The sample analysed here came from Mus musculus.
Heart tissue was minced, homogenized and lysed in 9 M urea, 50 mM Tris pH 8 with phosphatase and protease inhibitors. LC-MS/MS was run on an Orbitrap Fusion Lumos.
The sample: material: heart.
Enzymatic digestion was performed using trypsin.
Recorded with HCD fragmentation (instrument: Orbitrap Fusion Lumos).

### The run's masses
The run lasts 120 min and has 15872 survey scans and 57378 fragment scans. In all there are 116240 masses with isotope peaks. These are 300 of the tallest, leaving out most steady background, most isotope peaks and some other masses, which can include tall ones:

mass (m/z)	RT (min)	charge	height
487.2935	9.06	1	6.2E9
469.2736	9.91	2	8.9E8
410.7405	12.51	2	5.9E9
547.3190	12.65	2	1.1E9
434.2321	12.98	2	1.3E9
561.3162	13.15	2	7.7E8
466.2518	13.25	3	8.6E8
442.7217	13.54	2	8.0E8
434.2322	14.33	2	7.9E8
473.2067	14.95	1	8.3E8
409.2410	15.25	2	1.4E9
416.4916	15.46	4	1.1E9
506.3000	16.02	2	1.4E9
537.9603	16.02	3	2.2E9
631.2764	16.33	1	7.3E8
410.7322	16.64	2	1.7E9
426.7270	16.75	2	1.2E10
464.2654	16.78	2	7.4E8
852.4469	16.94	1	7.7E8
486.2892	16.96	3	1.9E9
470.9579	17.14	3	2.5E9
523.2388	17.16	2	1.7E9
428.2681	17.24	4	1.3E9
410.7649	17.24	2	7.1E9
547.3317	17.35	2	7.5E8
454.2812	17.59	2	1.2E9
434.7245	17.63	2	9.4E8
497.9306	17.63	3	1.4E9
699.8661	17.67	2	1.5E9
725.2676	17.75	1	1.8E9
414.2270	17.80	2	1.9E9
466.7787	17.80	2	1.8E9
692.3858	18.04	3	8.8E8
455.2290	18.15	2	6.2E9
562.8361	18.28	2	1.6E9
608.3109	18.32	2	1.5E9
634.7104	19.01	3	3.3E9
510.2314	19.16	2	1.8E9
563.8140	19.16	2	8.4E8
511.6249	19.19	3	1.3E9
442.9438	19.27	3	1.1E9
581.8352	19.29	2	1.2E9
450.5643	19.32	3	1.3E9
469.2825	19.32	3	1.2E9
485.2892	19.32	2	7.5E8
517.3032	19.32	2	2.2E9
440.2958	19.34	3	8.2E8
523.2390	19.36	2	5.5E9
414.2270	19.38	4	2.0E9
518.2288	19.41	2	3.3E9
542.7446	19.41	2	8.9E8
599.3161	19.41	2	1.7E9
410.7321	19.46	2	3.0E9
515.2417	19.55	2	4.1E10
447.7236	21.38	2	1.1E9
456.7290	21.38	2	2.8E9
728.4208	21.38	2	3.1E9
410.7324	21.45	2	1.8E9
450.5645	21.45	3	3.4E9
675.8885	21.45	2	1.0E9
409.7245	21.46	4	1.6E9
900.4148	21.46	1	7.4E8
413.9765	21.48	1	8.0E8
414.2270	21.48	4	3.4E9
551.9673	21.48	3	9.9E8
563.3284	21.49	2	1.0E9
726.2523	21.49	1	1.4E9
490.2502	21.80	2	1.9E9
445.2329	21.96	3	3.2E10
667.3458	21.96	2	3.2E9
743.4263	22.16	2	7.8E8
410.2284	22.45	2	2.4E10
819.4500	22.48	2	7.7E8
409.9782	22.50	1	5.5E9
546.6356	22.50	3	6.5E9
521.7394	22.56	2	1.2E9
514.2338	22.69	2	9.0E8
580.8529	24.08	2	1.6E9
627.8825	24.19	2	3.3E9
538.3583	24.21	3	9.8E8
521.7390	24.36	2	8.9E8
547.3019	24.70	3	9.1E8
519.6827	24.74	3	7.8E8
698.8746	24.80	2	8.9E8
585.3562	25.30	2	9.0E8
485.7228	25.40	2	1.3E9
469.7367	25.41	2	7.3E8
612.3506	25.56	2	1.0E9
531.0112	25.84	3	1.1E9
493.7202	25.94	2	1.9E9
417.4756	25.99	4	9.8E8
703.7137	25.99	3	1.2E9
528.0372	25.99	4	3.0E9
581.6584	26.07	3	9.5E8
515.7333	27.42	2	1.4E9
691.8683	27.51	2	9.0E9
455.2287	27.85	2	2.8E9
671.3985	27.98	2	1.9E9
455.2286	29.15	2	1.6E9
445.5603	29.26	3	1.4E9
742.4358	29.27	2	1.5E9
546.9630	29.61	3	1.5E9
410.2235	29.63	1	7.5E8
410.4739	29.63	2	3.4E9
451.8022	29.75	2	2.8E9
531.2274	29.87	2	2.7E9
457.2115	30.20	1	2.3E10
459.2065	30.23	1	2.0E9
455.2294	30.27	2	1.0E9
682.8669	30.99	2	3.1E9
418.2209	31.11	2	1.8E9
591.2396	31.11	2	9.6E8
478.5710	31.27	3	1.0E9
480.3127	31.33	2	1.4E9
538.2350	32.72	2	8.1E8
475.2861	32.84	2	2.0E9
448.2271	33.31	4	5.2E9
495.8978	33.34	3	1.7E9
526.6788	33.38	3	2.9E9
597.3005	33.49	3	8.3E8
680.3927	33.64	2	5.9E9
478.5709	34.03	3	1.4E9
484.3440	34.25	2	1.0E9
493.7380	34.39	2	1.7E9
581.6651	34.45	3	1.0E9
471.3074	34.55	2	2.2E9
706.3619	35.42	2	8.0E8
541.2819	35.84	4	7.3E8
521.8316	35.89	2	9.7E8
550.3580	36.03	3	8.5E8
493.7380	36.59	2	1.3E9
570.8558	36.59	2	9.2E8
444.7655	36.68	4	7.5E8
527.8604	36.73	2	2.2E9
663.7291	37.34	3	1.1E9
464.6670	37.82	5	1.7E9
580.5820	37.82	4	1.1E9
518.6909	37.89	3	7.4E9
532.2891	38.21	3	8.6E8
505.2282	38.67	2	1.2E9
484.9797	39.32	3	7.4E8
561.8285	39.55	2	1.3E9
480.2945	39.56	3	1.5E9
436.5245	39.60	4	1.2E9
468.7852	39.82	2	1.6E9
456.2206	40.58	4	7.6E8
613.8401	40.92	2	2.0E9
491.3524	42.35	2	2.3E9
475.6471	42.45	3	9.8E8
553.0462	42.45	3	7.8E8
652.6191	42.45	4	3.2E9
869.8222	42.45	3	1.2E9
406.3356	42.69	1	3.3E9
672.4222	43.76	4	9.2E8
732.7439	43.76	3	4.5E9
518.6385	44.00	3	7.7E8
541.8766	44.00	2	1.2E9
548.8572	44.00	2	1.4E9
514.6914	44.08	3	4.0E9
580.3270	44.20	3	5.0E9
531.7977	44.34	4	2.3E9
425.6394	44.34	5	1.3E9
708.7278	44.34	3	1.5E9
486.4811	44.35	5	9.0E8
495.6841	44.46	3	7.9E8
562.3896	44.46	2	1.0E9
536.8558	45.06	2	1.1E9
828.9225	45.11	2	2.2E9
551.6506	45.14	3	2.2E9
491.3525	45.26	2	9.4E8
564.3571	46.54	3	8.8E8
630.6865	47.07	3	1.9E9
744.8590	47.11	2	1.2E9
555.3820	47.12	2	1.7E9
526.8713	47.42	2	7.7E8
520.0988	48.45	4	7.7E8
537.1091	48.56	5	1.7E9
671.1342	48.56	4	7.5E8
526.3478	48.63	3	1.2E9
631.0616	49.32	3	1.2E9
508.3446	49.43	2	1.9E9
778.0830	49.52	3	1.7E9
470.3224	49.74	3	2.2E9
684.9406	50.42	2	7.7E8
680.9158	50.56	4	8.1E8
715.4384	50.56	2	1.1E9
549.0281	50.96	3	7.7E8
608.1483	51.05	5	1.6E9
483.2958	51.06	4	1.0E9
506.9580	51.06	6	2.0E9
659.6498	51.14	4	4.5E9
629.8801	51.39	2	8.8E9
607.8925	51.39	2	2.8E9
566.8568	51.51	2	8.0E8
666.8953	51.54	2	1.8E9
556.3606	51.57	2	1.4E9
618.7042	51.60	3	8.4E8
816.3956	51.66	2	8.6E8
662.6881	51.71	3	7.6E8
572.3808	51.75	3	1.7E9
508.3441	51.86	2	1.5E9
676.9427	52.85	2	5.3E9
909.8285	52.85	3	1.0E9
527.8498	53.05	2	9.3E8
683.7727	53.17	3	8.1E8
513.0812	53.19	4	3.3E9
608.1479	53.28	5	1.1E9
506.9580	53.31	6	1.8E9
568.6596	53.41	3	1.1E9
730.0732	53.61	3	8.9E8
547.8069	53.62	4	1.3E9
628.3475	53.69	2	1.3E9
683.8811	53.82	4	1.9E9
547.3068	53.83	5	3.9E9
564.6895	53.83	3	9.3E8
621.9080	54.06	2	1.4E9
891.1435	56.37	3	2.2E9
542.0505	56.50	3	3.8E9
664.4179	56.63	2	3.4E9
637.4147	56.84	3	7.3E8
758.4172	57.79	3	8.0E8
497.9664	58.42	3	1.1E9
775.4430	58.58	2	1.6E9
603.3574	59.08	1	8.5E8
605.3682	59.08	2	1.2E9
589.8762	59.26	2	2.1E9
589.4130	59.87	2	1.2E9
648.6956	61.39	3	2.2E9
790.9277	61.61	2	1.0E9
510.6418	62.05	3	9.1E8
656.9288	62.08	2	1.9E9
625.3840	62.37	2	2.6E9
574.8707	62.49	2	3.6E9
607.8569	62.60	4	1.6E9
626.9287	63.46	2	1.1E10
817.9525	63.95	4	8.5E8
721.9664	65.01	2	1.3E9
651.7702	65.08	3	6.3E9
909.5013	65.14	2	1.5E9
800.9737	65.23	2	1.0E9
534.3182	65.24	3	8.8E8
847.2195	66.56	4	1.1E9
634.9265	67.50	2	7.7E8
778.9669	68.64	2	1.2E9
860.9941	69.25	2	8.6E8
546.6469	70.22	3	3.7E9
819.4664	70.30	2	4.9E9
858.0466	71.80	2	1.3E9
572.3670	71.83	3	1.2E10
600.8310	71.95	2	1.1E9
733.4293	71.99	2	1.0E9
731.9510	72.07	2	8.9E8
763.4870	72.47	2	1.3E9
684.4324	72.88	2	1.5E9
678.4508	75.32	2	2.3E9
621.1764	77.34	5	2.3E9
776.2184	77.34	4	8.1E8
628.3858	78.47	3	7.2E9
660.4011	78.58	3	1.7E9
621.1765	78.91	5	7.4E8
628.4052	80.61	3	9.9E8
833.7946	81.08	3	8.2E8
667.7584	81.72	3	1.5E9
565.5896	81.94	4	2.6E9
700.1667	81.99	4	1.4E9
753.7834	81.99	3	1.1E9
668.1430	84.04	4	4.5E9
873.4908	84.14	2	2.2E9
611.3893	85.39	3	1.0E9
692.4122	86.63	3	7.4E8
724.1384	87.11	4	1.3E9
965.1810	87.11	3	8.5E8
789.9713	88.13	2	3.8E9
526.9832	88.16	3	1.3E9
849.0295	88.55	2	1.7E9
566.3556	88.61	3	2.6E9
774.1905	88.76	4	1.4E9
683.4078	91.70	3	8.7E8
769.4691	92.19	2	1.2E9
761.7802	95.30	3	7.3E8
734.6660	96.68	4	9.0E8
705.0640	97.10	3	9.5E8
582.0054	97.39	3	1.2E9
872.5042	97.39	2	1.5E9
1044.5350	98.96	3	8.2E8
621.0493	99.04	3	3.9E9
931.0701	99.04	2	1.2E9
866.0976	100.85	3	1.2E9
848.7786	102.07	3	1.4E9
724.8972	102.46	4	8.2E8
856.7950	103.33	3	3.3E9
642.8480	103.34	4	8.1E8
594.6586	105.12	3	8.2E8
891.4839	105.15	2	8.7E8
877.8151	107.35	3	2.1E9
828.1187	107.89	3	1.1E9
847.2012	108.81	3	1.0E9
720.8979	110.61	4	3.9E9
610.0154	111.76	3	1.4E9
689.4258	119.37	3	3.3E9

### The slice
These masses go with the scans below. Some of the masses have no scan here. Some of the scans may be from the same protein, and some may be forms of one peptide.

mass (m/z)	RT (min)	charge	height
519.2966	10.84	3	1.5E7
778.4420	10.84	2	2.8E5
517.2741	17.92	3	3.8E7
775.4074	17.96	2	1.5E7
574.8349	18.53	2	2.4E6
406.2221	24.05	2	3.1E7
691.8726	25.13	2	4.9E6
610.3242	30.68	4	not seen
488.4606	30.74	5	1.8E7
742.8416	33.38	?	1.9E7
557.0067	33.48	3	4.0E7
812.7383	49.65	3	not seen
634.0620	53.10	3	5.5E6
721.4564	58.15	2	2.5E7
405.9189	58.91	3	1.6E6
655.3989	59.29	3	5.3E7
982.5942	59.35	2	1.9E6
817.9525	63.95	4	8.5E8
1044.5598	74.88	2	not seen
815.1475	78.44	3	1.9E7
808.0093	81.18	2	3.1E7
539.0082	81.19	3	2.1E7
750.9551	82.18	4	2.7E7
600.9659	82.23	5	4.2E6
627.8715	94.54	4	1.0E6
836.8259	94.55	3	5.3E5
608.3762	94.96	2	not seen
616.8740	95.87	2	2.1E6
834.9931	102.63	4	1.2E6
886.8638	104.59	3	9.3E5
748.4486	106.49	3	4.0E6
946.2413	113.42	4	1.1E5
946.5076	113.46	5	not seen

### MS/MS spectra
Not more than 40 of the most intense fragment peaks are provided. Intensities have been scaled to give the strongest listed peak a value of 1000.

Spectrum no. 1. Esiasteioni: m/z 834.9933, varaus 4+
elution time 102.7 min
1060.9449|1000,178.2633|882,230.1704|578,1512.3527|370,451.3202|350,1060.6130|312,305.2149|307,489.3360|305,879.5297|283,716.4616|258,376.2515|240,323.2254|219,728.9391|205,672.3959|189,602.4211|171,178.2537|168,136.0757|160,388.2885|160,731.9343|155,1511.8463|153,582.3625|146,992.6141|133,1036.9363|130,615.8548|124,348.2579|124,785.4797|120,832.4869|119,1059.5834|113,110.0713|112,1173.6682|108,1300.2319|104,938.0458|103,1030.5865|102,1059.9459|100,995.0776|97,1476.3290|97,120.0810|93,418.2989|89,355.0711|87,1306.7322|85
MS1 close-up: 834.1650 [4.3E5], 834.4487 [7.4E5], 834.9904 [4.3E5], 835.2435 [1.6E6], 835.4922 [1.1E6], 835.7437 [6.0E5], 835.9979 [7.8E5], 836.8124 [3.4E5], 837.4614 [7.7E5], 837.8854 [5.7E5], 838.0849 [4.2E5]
Labelled peaks: 136.08: immonium Y, 305.21: cleaved tag, 348.26: a1, 376.25: b1, 451.32: y1, 489.34: b2, 582.36: y2, 602.42: b3, 716.46: b4, 731.93: y7++, 879.53: b5, 938.05: b11++, 992.61: b6
Proposed peptides: {"(tmtpro)-AILNYIATK(tmtpro)YDLYGK(tmtpro)DMK(tmtpro)": 0.99}
Source protein: Glutathione S-transferase A1 (Gsta1, P13745) (or a close relative)

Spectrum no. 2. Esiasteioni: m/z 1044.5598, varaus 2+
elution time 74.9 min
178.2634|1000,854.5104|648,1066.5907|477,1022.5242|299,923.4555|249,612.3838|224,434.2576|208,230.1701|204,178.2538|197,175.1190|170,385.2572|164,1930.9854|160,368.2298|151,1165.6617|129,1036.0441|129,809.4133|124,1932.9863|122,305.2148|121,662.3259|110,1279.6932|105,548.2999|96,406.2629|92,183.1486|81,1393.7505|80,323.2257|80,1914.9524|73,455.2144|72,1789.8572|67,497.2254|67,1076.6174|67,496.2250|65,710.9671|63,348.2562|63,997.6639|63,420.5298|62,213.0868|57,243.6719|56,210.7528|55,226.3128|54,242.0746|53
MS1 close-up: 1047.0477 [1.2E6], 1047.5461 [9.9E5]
Labelled peaks: 175.12: y1, 213.09: int. PD, 305.21: cleaved tag, 368.23: y3-NH3, 385.26: y3, 406.26: a1, 434.26: b1, 455.21: int. PDLE, 548.30: b2, 612.38: y5, 809.41: b4, 854.51: y7, 923.46: b5, 1022.52: b6, 1036.04: parent-NH3++, 1066.59: y9, 1165.66: y10, 1279.69: y11, 1393.75: y12
Proposed peptides: {"(tmtpro)-ENFNNVPDLELNPIR": 0.99}
Source protein: Calcineurin B homologous protein 3 (Tesc, Q9JKL5)

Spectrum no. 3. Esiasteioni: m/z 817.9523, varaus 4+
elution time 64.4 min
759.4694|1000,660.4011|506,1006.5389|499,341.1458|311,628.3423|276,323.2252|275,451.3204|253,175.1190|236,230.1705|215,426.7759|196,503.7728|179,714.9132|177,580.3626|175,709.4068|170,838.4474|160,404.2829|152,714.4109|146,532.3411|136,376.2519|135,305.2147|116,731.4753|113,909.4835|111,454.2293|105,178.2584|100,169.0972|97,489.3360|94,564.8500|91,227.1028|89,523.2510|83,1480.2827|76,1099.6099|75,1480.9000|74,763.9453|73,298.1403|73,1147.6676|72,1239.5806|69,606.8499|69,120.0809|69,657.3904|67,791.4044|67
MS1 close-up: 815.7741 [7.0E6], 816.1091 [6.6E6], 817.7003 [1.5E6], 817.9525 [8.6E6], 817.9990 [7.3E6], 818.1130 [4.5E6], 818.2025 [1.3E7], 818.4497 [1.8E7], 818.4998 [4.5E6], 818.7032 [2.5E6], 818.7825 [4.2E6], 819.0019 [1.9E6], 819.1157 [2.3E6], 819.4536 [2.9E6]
Labelled peaks: -
Proposed peptides: unknown
Seems to contain ions of: (tmtpro)-VQQVPENISFPAEEEK(tmtpro) (3+, m/z 818.11): 451.32: y1, 532.34: b2, 580.36: y2, 660.40: b3, 709.41: y3, 759.47: b4, 838.45: y4, 909.48: y5, 1006.54: y6, 1099.61: b7

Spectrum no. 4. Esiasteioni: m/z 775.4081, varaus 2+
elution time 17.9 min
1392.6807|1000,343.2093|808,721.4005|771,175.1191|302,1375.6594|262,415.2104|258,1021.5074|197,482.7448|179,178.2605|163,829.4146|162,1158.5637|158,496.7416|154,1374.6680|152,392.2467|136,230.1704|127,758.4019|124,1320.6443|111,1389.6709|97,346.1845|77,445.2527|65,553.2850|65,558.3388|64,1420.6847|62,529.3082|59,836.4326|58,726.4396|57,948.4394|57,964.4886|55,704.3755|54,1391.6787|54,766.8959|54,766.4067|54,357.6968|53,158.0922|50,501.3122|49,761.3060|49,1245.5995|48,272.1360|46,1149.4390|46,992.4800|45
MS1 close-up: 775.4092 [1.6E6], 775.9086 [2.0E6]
Labelled peaks: 158.09: y1-NH3, 175.12: y1, 272.14: y2-NH3, 346.18: y3, 392.25: b1, 415.21: b5++, 445.25: y4, 482.74: y8++, 496.74: b6++, 501.31: a2, 529.31: b2, 553.29: b7++, 558.34: y5, 704.38: y6-NH3, 721.40: y6, 766.41: parent-H2O++, 766.90: parent-NH3++, 829.41: b5, 836.43: y7, 964.49: y8, 992.48: b6, 1021.51: y9, 1158.56: y10
Proposed peptides: {"(tmtpro)-SHGQDYLVGNR": 0.99}
Source protein: Glutathione S-transferase A1 (Gsta1, P13745) (or a close relative)

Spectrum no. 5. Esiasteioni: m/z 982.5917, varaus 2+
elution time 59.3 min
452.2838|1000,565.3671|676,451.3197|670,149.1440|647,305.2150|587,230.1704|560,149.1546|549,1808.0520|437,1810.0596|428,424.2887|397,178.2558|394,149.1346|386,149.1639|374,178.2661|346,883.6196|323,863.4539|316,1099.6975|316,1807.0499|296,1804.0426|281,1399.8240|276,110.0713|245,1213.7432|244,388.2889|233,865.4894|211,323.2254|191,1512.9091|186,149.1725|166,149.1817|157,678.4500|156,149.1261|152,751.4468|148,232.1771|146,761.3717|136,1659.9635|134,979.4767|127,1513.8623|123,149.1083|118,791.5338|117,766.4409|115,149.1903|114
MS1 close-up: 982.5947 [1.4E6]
Labelled peaks: 305.22: cleaved tag, 424.29: a1, 451.32: y1, 452.28: b1, 565.37: b2, 751.45: b3, 865.49: b4, 883.62: y2, 1099.70: y4, 1213.74: y5, 1399.82: y6, 1512.91: y7, 1513.86: b7
Proposed peptides: {"(tmtpro)-FIWNSEK(tmtpro)K(tmtpro)": 0.99}
Source protein: Sodium/potassium-transporting ATPase subunit beta-1 (Atp1b1, P14094)

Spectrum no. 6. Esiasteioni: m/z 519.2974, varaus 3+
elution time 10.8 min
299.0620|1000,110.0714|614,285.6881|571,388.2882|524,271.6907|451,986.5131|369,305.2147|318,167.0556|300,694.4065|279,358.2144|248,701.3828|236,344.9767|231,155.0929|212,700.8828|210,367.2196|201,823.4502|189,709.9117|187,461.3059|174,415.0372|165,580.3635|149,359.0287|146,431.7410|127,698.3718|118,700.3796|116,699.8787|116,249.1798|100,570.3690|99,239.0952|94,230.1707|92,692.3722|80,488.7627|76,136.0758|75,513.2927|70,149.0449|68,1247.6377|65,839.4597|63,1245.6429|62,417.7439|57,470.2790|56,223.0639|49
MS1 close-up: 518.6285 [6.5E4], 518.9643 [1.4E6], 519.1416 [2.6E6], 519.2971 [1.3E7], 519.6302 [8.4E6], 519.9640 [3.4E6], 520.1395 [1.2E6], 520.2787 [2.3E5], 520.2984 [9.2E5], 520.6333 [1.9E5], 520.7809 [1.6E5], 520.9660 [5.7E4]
Labelled peaks: 110.07: immonium H, 136.08: immonium Y, 285.69: b2++, 305.21: cleaved tag, 358.21: b3-H2O++, 367.22: b3++, 431.74: b4++, 488.76: b5++, 513.29: parent-H2O+++, 570.37: b2, 580.36: y2, 694.41: y3, 709.91: y6++, 823.45: y4, 839.46: int. K(tmtpro)YEN, 986.51: y5
Proposed peptides: {"HK(tmtpro)YENK(tmtpro)E": 0.98}
Source protein: Cytochrome b-c1 complex subunit 9 (Uqcr10, Q8R1I1)

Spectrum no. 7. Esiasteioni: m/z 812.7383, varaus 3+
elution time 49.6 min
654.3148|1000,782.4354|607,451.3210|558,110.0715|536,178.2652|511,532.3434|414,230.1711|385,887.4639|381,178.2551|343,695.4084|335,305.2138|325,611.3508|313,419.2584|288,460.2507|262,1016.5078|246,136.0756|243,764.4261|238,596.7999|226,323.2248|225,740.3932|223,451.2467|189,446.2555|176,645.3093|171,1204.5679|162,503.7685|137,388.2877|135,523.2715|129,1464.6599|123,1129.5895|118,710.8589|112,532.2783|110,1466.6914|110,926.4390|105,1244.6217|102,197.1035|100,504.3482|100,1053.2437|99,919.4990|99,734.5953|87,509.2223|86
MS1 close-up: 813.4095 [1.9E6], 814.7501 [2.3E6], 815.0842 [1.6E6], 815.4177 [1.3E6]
Labelled peaks: 110.07: immonium H, 136.08: immonium Y, 305.21: cleaved tag, 419.26: b1, 451.25: b5-H2O++, 451.32: y1, 460.25: b5++, 503.77: b6++, 504.35: a2, 523.27: b7-H2O++, 532.28: b7++, 532.34: b2, 596.80: b8++, 611.35: y2, 645.31: b9-H2O++, 654.31: b9++, 695.41: b3, 710.86: b10++, 740.39: y3, 764.43: b4-H2O, 782.44: b4, 887.46: y4, 919.50: b5, 1016.51: y5, 1129.59: y6, 1244.62: y7
Proposed peptides: {"(tmtpro)-NIYSHSGEDIEFEC(cam)K(tmtpro)": 0.99}
Source protein: Complement factor H-related protein C (Cfhr4, Q0KHD3)

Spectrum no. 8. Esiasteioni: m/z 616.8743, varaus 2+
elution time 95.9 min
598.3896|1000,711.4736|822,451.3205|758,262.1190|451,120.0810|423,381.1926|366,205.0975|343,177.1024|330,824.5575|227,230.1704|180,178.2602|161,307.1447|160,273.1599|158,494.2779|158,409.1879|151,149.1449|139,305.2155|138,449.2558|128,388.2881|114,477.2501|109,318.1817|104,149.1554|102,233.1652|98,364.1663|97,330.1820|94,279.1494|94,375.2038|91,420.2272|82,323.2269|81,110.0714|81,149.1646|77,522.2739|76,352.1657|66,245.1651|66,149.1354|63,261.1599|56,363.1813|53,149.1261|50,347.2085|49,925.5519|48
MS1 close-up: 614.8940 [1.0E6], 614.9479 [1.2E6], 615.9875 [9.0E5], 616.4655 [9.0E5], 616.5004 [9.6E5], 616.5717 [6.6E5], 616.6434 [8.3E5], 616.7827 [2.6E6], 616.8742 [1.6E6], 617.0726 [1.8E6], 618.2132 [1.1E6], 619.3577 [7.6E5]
Labelled peaks: 120.08: immonium F, 177.10: a2, 205.10: b2, 233.17: int. FI-CO, 261.16: int. FI, 262.12: b3, 305.22: cleaved tag, 318.18: int. GFI, 352.17: int. FGF, 381.19: a4, 409.19: b4, 451.32: y1, 494.28: a5, 522.27: b5, 598.39: y2, 711.47: y3, 824.56: y4
Proposed peptides: {"GFGFILFK(tmtpro)": 0.99}
Source protein: Heterogeneous nuclear ribonucleoprotein A/B (Hnrnpab, Q99020)

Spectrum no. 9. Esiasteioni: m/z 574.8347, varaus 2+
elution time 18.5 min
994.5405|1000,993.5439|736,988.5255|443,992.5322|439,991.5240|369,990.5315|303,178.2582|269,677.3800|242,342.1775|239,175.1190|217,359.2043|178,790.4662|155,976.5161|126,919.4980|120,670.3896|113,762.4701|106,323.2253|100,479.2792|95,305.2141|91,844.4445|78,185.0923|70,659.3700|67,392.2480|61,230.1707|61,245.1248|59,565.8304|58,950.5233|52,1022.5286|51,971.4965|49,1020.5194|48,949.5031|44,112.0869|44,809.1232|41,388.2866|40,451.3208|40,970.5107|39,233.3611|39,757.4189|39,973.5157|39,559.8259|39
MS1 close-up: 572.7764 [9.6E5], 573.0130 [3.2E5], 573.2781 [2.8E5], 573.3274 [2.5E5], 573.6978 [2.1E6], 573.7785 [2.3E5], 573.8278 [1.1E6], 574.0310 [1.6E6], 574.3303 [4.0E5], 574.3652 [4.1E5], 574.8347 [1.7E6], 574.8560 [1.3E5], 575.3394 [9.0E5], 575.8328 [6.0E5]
Labelled peaks: 112.09: immonium R-NH3, 175.12: y1, 245.12: y2-NH3, 305.21: cleaved tag, 342.18: y3-NH3, 359.20: y3, 392.25: b1, 479.28: b2, 565.83: parent-H2O++, 659.37: b4-H2O, 670.39: y6, 677.38: b4, 757.42: y7, 762.47: a5, 790.47: b5
Proposed peptides: {"(tmtpro)-SSPTIPSR": 0.99}
Source protein: Cytochrome b-c1 complex subunit 9 (Uqcr10, Q8R1I1)

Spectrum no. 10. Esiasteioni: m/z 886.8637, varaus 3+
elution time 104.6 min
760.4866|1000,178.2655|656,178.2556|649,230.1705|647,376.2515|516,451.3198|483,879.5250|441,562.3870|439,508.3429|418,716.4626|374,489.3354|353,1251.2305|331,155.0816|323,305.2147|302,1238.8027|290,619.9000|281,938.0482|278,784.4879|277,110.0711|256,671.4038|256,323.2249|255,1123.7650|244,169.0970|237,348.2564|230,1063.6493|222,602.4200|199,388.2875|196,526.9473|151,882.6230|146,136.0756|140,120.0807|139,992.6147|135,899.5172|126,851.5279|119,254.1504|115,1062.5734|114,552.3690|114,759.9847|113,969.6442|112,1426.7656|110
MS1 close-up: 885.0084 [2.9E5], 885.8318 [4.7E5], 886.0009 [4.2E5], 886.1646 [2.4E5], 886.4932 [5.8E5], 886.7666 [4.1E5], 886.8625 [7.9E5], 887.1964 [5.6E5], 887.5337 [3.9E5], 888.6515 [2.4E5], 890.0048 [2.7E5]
Relative to scan 1, the neutral mass is about 678.37 Da lighter. Shared peaks include scan 1's b1, b2, b3, b4, b5, b6, b11++ and y1.
Labelled peaks: 136.08: immonium Y, 305.21: cleaved tag, 348.26: a1, 376.25: b1, 451.32: y1, 489.34: b2, 508.34: y2, 602.42: b3, 671.40: y3, 716.46: b4, 784.49: y4, 851.53: a5, 879.53: b5, 899.52: y5, 938.05: b11++, 992.61: b6, 1062.57: y6, 1063.65: b7
Proposed peptides: {"(tmtpro)-AILNYIATK(tmtpro)YDLYGK(tmtpro)": 0.99}
Source protein: Glutathione S-transferase A1 (Gsta1, P13745) (or a close relative)

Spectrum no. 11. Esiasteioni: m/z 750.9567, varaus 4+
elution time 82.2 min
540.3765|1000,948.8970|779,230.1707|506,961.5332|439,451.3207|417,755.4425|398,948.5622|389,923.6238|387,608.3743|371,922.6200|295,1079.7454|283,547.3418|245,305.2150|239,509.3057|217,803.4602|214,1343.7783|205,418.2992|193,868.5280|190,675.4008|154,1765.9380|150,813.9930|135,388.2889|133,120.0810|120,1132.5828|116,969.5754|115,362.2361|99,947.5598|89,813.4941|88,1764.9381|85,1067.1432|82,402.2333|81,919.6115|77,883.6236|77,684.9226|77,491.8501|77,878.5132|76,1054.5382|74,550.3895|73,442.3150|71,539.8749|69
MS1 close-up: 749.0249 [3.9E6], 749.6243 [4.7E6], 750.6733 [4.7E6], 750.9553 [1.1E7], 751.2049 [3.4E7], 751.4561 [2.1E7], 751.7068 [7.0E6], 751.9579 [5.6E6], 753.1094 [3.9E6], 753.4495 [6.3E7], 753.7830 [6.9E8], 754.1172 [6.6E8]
Labelled peaks: 120.08: immonium F, 305.22: cleaved tag, 362.24: b1, 442.32: y2++, 451.32: y1, 491.85: y3++, 509.31: b2, 540.38: y4++, 608.37: b3, 755.44: b4, 868.53: b5, 883.62: y2, 961.53: b11++, 969.58: b6, 1067.14: y10++, 1079.75: y4
Proposed peptides: {"(tmtpro)-GFVFITFK(tmtpro)EEDPVK(tmtpro)K(tmtpro)": 0.99}
Source protein: Heterogeneous nuclear ribonucleoprotein A/B (Hnrnpab, Q99020)

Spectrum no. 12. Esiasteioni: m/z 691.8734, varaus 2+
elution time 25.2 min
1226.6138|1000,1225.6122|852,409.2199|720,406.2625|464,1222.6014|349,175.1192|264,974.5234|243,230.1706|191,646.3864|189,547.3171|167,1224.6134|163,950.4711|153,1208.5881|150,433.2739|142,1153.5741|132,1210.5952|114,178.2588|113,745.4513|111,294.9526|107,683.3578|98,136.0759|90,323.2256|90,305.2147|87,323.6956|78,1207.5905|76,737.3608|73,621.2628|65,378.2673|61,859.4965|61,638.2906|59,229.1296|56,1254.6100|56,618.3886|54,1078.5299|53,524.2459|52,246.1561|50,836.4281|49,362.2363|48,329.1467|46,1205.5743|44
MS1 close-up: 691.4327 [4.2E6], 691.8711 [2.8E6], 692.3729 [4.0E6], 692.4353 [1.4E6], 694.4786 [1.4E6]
Labelled peaks: 136.08: immonium Y, 175.12: y1, 229.13: y2-NH3, 246.16: y2, 305.21: cleaved tag, 329.15: int. VND, 409.22: y3, 433.27: b1, 524.25: y4, 547.32: b2, 618.39: a3, 621.26: y5-NH3, 638.29: y5, 646.39: b3, 683.36: parent-NH3++, 737.36: y6, 745.45: b4, 836.43: y7, 859.50: b5, 950.47: y8, 974.52: b6
Proposed peptides: {"(tmtpro)-QNVVNDYAR": 0.99}
Source protein: Lysosomal alpha-mannosidase (Man2b1, O09159)

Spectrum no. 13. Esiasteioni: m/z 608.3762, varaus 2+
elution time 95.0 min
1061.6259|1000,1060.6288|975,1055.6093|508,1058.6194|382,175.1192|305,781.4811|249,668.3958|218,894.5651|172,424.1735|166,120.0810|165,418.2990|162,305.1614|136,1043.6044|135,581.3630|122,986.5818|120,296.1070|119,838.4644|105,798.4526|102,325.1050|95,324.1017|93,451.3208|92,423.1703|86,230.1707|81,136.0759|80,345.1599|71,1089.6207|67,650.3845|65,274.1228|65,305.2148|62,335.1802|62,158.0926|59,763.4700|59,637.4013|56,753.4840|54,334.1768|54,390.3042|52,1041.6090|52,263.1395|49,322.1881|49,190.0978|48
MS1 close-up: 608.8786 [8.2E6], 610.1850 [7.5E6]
Labelled peaks: 120.08: immonium F, 136.08: immonium Y, 158.09: y1-NH3, 175.12: y1, 305.16: y2-NH3, 305.21: cleaved tag, 322.19: y2, 390.30: a1, 418.30: b1, 581.36: b2, 650.38: b3-H2O, 668.40: b3, 753.48: a4, 763.47: b4-H2O, 781.48: b4, 798.45: y6, 894.57: b5
Proposed peptides: {"(tmtpro)-LYSLLFR": 0.99}
Source protein: Cytochrome b-c1 complex subunit 9 (Uqcr10, Q8R1I1)

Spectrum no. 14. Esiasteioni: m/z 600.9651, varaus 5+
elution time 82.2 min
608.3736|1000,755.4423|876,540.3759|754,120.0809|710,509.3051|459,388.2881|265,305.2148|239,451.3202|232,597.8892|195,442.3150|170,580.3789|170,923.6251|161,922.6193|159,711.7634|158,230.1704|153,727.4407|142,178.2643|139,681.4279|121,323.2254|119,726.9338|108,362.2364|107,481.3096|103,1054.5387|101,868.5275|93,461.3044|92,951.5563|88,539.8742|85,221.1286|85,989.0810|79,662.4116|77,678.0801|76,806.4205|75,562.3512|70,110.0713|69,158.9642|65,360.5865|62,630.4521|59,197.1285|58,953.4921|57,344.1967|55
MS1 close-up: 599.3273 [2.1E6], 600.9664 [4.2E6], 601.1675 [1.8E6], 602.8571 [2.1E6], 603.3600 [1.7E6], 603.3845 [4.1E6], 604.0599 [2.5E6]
The same neutral mass as scan 11, at another charge and at about the same time. Shared peaks include scan 11's b1, b2, b3, b4, b5, y1, y2++ and y4++.
Labelled peaks: 120.08: immonium F, 197.13: int. PV, 305.21: cleaved tag, 360.59: y4+++, 362.24: b1, 442.32: y2++, 451.32: y1, 481.31: a2, 509.31: b2, 540.38: y4++, 562.35: int. K(tmtpro)E, 580.38: a3, 597.89: y5++, 608.37: b3, 662.41: y6++, 678.08: y9+++, 681.43: int. TFK(tmtpro), 711.76: y10+++, 726.93: y7++, 727.44: y7++ isotope, 755.44: b4, 806.42: int. K(tmtpro)EED, 868.53: b5, 951.56: b6-H2O
Proposed peptides: {"(tmtpro)-GFVFITFK(tmtpro)EEDPVK(tmtpro)K(tmtpro)": 0.99}
Source protein: Heterogeneous nuclear ribonucleoprotein A/B (Hnrnpab, Q99020)

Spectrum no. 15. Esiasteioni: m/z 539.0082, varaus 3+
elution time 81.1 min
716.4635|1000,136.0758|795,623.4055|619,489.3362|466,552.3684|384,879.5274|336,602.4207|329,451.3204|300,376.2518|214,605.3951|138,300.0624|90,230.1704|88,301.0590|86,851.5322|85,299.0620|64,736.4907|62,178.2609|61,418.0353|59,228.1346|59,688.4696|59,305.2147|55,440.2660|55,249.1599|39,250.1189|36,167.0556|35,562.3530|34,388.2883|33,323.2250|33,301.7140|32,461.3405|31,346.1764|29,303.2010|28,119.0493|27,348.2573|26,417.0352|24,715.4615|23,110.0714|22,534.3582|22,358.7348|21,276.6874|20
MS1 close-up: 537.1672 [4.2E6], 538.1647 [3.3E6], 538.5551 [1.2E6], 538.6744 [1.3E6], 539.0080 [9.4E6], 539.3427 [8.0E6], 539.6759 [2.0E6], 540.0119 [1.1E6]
Relative to scan 10, this peptide measures about 1043.57 Da lighter. Shared peaks include that scan's b1, b2, b3, b4, b5 and y1.
Labelled peaks: 136.08: immonium Y, 228.13: int. LN, 276.69: y2++, 303.20: y3-H2O++, 305.21: cleaved tag, 348.26: a1, 376.25: b1, 451.32: y1, 461.34: a2, 489.34: b2, 534.36: y2-H2O, 552.37: y2, 602.42: b3, 605.40: y3-H2O, 623.41: y3, 688.47: a4, 716.46: b4, 736.49: y4, 851.53: a5, 879.53: b5
Proposed peptides: {"(tmtpro)-AILNYIATK(tmtpro)": 0.99}
Source protein: Glutathione S-transferase A1 (Gsta1, P13745) (or a close relative)

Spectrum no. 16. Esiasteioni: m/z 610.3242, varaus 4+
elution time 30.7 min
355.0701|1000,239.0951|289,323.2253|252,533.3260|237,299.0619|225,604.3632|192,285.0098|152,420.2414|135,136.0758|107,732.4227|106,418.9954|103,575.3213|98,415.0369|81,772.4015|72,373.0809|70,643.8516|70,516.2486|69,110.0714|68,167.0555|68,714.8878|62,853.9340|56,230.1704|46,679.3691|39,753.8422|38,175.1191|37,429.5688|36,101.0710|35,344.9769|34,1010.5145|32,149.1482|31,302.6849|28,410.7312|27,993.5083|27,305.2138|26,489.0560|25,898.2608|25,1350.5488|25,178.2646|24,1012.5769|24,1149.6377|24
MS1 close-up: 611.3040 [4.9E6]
Labelled peaks: 101.07: immonium Q, 110.07: immonium H, 136.08: immonium Y, 175.12: y1, 305.21: cleaved tag, 420.24: b1, 429.57: y7+++, 533.33: b2, 575.32: y6++, 604.36: b3, 643.85: y7++, 679.37: y8++, 714.89: y9++, 732.42: b4, 772.40: y10++, 853.93: y11++, 1010.51: b6, 1012.58: y5, 1149.64: y6
Proposed peptides: {"(tmtpro)-DLAQYDAAHHEEFK(tmtpro)R": 0.99}
Source protein: Nucleobindin-1 (Nucb1, Q02819)

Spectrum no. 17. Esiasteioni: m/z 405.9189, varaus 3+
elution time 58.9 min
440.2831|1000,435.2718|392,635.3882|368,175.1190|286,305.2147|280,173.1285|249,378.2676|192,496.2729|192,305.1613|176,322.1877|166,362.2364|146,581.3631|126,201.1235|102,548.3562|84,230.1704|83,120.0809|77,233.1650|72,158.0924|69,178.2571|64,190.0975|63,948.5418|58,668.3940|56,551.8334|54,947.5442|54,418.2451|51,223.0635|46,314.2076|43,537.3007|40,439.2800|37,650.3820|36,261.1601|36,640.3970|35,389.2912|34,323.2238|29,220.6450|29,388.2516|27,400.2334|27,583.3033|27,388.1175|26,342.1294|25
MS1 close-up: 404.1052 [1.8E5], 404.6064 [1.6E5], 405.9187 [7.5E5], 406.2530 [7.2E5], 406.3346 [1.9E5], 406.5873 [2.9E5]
Same neutral mass as scan 13, in a different charge state, but 36 min earlier. Shared peaks include scan 13's b2, b3, y1 and y2.
Labelled peaks: 120.08: immonium F, 158.09: y1-NH3, 175.12: y1, 305.16: y2-NH3, 305.21: cleaved tag, 314.21: int. SLL, 322.19: y2, 418.25: y3-NH3, 435.27: y3, 548.36: y4, 581.36: b2, 635.39: y5, 640.40: a3, 650.38: b3-H2O, 668.39: b3
Proposed peptides: {"(tmtpro)-LYSLLFR": 0.99}
Source protein: Cytochrome b-c1 complex subunit 9 (Uqcr10, Q8R1I1)

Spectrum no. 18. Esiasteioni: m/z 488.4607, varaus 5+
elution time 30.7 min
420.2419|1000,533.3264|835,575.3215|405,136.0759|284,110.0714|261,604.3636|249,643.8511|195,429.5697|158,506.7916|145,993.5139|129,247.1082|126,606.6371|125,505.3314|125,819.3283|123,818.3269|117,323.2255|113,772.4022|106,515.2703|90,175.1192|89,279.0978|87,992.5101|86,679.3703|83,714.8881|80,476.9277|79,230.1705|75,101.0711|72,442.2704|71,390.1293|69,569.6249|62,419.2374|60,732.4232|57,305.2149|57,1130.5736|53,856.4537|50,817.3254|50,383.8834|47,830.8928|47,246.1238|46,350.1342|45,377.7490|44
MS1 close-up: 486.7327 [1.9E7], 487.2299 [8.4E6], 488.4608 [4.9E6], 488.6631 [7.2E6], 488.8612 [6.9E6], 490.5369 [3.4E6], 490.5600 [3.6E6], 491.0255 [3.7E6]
Same neutral mass as scan 16, at another charge and at about the same time. The peaks in common include scan 16's b4, y1, y6++, y7++, y7+++, y8++, y9++ and y10++.
Labelled peaks: 101.07: immonium Q, 110.07: immonium H, 136.08: immonium Y, 175.12: y1, 279.10: int. YD, 305.21: cleaved tag, 350.13: int. YDA, 377.75: y3++, 383.88: y6+++, 420.24: b1, 429.57: y7+++, 442.27: y4++, 476.93: y9+++, 505.33: a2, 506.79: y5++, 515.27: y10+++, 533.33: b2, 569.62: y11+++, 575.32: y6++, 604.36: b3, 643.85: y7++, 679.37: y8++, 714.89: y9++, 732.42: b4, 772.40: y10++, 992.51: b6-H2O
Proposed peptides: {"(tmtpro)-DLAQYDAAHHEEFK(tmtpro)R": 0.99}
Source protein: Nucleobindin-1 (Nucb1, Q02819)

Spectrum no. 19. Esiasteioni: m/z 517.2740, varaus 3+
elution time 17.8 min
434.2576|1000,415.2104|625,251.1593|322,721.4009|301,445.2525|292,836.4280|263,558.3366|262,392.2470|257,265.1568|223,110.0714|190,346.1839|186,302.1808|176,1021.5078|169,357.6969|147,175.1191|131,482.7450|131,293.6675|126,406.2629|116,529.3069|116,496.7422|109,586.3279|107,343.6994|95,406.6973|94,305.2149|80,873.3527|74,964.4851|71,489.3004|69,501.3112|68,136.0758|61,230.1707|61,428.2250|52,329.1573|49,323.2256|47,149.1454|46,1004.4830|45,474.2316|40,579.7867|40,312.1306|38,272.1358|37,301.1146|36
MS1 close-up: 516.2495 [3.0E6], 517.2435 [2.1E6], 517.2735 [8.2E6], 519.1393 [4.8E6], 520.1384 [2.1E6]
Same neutral mass as scan 4, in a different charge state and at about the same time. Shared peaks include that scan's y3, y4, y5, y6, y7, y8, y8++ and y9.
Labelled peaks: 110.07: immonium H, 136.08: immonium Y, 175.12: y1, 265.16: b2++, 272.14: y2-NH3, 293.67: b3++, 301.11: int. GQD, 305.21: cleaved tag, 329.16: y3-NH3, 346.18: y3, 357.70: b4++, 392.25: b1, 406.70: b5-NH3++, 415.21: b5++, 428.23: y4-NH3, 445.25: y4, 474.23: y8-NH3++, 482.75: y8++, 496.74: b6++, 501.31: a2, 529.31: b2, 558.34: y5, 579.79: y10++, 586.33: b3, 721.40: y6, 836.43: y7, 964.49: y8, 1004.48: y9-NH3, 1021.51: y9
Proposed peptides: {"(tmtpro)-SHGQDYLVGNR": 0.99}
Source protein: Glutathione S-transferase A1 (Gsta1, P13745) (or a close relative)

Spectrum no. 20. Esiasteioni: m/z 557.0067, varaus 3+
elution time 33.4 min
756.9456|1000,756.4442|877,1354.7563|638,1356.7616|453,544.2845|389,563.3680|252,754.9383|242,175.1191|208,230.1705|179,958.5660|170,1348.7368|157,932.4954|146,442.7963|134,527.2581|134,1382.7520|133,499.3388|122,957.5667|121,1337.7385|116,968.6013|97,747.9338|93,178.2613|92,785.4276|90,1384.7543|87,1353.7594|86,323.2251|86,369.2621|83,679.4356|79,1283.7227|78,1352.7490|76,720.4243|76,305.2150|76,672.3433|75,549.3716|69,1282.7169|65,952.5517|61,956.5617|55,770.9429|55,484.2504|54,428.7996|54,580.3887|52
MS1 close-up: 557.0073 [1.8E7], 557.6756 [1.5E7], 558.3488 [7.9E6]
Labelled peaks: 175.12: y1, 305.22: cleaved tag, 369.26: b1++, 442.80: b2++, 499.34: b3++, 527.26: y5-NH3, 544.28: y5, 563.37: b4++, 672.34: y6, 785.43: y7, 932.50: y8
Proposed peptides: {"(tmtpro)-K(tmtpro)FLQPGSQR": 0.99}
Source protein: Glutathione S-transferase A1 (Gsta1, P13745) (or a close relative)

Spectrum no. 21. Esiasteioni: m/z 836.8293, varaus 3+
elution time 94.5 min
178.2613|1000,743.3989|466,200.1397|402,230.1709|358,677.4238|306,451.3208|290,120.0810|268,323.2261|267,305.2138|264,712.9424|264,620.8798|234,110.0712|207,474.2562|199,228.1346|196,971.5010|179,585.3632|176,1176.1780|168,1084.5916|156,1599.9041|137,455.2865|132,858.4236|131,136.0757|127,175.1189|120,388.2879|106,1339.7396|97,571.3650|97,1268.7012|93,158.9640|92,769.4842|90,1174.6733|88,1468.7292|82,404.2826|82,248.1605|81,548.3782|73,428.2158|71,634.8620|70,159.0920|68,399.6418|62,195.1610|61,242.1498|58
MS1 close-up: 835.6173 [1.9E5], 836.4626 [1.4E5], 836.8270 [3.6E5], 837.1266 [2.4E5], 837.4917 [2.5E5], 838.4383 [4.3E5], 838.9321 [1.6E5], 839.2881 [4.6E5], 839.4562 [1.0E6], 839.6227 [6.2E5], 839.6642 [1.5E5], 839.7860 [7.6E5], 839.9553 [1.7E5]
Labelled peaks: 110.07: immonium H, 120.08: immonium F, 175.12: y1, 200.14: int. VQ-CO, 228.13: int. VQ, 305.21: cleaved tag, 455.29: b3++, 585.36: b5++, 620.88: b6++, 634.86: y11++, 677.42: b7++, 712.94: b8++, 743.40: y6, 769.48: b9++, 858.42: y7, 971.50: y8, 1084.59: y9, 1268.70: y11, 1339.74: y12, 1599.90: y14
Proposed peptides: {"(tmtpro)-GK(tmtpro)DFLALALLDGHVQFR": 0.99}
Source protein: Agrin (Agrn, M0QWP1)

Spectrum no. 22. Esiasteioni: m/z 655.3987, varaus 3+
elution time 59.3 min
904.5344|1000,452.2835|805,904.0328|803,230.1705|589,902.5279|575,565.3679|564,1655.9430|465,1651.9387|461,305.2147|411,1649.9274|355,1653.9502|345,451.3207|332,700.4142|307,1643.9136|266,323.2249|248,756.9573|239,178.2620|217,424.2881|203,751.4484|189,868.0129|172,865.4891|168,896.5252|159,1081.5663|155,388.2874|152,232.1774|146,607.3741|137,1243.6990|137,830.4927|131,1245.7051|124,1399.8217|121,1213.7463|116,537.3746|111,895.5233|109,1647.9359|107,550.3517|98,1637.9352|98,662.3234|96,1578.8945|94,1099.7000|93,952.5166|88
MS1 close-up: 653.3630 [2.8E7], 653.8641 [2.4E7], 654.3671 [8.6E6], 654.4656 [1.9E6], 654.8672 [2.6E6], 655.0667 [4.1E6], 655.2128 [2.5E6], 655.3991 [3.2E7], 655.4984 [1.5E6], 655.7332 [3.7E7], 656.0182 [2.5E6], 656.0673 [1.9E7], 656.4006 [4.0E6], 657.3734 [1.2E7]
Same neutral mass as scan 5, at another charge and at about the same time. The peaks in common include scan 5's b1, b2, b3, b4, y1, y4, y5 and y6.
Labelled peaks: 305.21: cleaved tag, 424.29: a1, 451.32: y1, 452.28: b1, 537.37: a2, 550.35: y4++, 565.37: b2, 607.37: y5++, 700.41: y6++, 751.45: b3, 756.96: y7++, 865.49: b4, 952.52: b5, 1081.57: b6, 1099.70: y4, 1213.75: y5, 1399.82: y6
Proposed peptides: {"(tmtpro)-FIWNSEK(tmtpro)K(tmtpro)": 0.99}
Source protein: Sodium/potassium-transporting ATPase subunit beta-1 (Atp1b1, P14094)

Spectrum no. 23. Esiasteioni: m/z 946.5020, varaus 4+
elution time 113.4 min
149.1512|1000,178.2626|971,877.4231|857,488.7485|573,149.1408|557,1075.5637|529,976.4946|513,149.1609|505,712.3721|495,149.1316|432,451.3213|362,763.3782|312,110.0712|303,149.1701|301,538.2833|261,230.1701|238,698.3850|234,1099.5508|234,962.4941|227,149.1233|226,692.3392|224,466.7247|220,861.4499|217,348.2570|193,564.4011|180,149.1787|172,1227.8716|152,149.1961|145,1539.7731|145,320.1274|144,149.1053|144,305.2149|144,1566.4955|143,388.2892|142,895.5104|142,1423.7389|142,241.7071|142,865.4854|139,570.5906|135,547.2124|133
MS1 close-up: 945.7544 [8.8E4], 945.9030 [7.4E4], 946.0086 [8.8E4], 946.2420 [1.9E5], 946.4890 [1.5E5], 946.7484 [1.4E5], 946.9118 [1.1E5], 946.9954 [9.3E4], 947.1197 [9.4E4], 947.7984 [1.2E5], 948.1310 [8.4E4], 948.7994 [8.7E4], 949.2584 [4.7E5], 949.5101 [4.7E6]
Labelled peaks: 110.07: immonium H, 305.21: cleaved tag, 451.32: y1, 692.34: b3, 698.39: y3, 712.37: y9++, 763.38: b4, 861.45: y4, 877.42: b5, 962.49: y5, 976.49: b6, 1075.56: b7, 1099.55: y6, 1423.74: y9
Proposed peptides: {"(tmtpro)-EEEANVVLTGTVEEILNVDPVQHTYSC(cam)K(tmtpro) as its M+1 isotope": 0.85, "(tmtpro)-EEEANVVLTGTVEEILN(deam)VDPVQHTYSC(cam)K(tmtpro)": 0.05}
Source protein: Agrin (Agrn, M0QWP1)

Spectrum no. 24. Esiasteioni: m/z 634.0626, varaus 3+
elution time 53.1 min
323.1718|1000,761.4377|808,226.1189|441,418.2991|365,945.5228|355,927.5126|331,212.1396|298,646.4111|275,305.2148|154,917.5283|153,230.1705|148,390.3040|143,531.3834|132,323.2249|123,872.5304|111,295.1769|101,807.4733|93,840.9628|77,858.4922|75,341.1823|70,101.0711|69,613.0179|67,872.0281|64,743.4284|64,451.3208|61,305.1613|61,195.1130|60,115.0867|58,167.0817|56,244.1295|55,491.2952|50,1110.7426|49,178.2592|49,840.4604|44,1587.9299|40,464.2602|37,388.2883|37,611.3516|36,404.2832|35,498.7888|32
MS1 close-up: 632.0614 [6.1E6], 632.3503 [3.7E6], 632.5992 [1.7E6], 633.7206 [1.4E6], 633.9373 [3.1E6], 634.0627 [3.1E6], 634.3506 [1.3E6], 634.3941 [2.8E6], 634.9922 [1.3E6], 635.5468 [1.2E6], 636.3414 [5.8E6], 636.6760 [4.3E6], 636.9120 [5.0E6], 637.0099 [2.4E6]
Labelled peaks: 305.21: cleaved tag, 451.32: y1, 491.30: b1, 611.35: y2, 807.47: y4
Proposed peptides: {"(tmtpro)-WIGK(tmtpro)PVC(cam)K(tmtpro)": 0.90}
Source protein: Complement factor H-related protein C (Cfhr4, Q0KHD3)

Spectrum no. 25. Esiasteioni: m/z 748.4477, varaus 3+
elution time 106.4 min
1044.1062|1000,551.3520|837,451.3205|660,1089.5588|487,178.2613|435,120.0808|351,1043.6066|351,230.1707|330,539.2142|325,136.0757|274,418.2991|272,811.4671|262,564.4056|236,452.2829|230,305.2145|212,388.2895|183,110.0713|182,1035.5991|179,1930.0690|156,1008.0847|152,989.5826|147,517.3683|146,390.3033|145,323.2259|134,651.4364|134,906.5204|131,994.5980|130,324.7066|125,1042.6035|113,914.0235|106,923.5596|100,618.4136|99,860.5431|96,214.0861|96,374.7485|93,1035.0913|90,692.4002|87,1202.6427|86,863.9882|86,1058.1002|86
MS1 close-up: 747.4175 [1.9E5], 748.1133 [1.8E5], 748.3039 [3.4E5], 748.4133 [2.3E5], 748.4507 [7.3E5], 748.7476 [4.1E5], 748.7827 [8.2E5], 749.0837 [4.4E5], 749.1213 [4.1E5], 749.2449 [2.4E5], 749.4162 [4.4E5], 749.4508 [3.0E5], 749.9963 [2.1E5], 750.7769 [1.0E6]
Labelled peaks: 120.08: immonium F, 305.21: cleaved tag, 390.30: a1, 418.30: b1, 451.32: y1, 517.37: b2, 618.41: b3, 692.40: y9++, 860.54: b5, 863.99: y12++, 923.56: y5, 989.58: b6, 994.60: y6
Proposed peptides: {"(tmtpro)-LVTLEEFLASTQRK(tmtpro)": 0.99}
Source protein: Nucleobindin-1 (Nucb1, Q02819)

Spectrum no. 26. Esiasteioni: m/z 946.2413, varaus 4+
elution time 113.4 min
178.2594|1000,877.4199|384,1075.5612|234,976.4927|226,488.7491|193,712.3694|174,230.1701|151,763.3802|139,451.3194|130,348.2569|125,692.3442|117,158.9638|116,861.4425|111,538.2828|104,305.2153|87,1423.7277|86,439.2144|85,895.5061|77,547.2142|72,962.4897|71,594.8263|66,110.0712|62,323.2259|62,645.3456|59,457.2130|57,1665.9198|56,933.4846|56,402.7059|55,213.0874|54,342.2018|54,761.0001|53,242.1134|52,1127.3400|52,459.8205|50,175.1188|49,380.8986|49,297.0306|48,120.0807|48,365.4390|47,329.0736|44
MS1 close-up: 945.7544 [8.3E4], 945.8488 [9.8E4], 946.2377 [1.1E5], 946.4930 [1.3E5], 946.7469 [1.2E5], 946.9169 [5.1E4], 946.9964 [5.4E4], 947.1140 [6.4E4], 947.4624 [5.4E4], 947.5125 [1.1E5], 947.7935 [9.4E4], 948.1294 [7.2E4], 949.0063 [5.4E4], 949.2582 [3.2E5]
Labelled peaks: 110.07: immonium H, 305.22: cleaved tag, 451.32: y1, 692.34: b3, 712.37: y9++, 763.38: b4, 861.44: y4, 877.42: b5, 962.49: y5, 976.49: b6, 1075.56: b7, 1423.73: y9
Proposed peptides: {"(tmtpro)-EEEANVVLTGTVEEILNVDPVQHTYSC(cam)K(tmtpro)": 0.90}
Source protein: Agrin (Agrn, M0QWP1)

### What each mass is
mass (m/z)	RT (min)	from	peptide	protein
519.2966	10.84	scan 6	HK(tmtpro)YENK(tmtpro)E	Uqcr10
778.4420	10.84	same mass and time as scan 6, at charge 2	HK(tmtpro)YENK(tmtpro)E	Uqcr10
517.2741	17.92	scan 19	(tmtpro)-SHGQDYLVGNR	Gsta1 (or a close relative)
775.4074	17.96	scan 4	(tmtpro)-SHGQDYLVGNR	Gsta1 (or a close relative)
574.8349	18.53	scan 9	(tmtpro)-SSPTIPSR	Uqcr10
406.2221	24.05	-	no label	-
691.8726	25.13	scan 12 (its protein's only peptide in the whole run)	(tmtpro)-QNVVNDYAR	Man2b1 (rests on one peptide)
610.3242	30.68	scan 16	(tmtpro)-DLAQYDAAHHEEFK(tmtpro)R	Nucb1
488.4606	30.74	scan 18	(tmtpro)-DLAQYDAAHHEEFK(tmtpro)R	Nucb1
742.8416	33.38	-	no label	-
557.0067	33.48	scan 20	(tmtpro)-K(tmtpro)FLQPGSQR	Gsta1 (or a close relative)
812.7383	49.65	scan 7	(tmtpro)-NIYSHSGEDIEFEC(cam)K(tmtpro)	Cfhr4
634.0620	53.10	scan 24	(tmtpro)-WIGK(tmtpro)PVC(cam)K(tmtpro)	Cfhr4
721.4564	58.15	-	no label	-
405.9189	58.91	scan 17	(tmtpro)-LYSLLFR	Uqcr10
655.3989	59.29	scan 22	(tmtpro)-FIWNSEK(tmtpro)K(tmtpro)	Atp1b1
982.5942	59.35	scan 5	(tmtpro)-FIWNSEK(tmtpro)K(tmtpro)	Atp1b1
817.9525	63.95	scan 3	no label	-
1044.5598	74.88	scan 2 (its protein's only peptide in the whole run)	(tmtpro)-ENFNNVPDLELNPIR	Tesc (rests on one peptide)
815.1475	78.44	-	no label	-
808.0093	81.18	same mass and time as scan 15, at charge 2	(tmtpro)-AILNYIATK(tmtpro)	Gsta1 (or a close relative)
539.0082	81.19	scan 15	(tmtpro)-AILNYIATK(tmtpro)	Gsta1 (or a close relative)
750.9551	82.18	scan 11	(tmtpro)-GFVFITFK(tmtpro)EEDPVK(tmtpro)K(tmtpro)	Hnrnpab
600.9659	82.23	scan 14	(tmtpro)-GFVFITFK(tmtpro)EEDPVK(tmtpro)K(tmtpro)	Hnrnpab
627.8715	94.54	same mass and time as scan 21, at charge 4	(tmtpro)-GK(tmtpro)DFLALALLDGHVQFR	Agrn
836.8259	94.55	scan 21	(tmtpro)-GK(tmtpro)DFLALALLDGHVQFR	Agrn
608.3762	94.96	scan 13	(tmtpro)-LYSLLFR	Uqcr10
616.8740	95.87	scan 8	GFGFILFK(tmtpro)	Hnrnpab
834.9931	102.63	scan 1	(tmtpro)-AILNYIATK(tmtpro)YDLYGK(tmtpro)DMK(tmtpro)	Gsta1 (or a close relative)
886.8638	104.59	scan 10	(tmtpro)-AILNYIATK(tmtpro)YDLYGK(tmtpro)	Gsta1 (or a close relative)
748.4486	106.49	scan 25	(tmtpro)-LVTLEEFLASTQRK(tmtpro)	Nucb1
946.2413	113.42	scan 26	(tmtpro)-EEEANVVLTGTVEEILNVDPVQHTYSC(cam)K(tmtpro)	Agrn
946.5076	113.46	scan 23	(tmtpro)-EEEANVVLTGTVEEILNVDPVQHTYSC(cam)K(tmtpro) as its M+1 isotope	Agrn

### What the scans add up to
- Scans 1, 4, 10, 15, 19 and 20: 5 peptides of Glutathione S-transferase A1 (Gsta1, P13745). These scans cover residues 70-87, 142-152 and 196-204 of its 223 residues. Each could also come from a close relative.
- Scans 6, 9, 13 and 17: 3 peptides of Cytochrome b-c1 complex subunit 9 (Uqcr10, Q8R1I1). These scans cover residues 2-16 and 58-64 of its 64 residues.
- Scans 7 and 24: 2 peptides of Complement factor H-related protein C (Cfhr4, Q0KHD3). These scans cover residues 746-753 and 838-852 of its 879 residues.
- Scans 8, 11 and 14: 2 peptides of Heterogeneous nuclear ribonucleoprotein A/B (Hnrnpab, Q99020). These scans cover residues 117-124 and 201-215 of its 285 residues.
- Scans 16, 18 and 25: 2 peptides of Nucleobindin-1 (Nucb1, Q02819). These scans cover residues 163-177 and 310-323 of its 459 residues.
- Scans 21, 23 and 26: 2 peptides of Agrin (Agrn, M0QWP1). These scans cover residues 42-69 and 1406-1422 of its 2034 residues.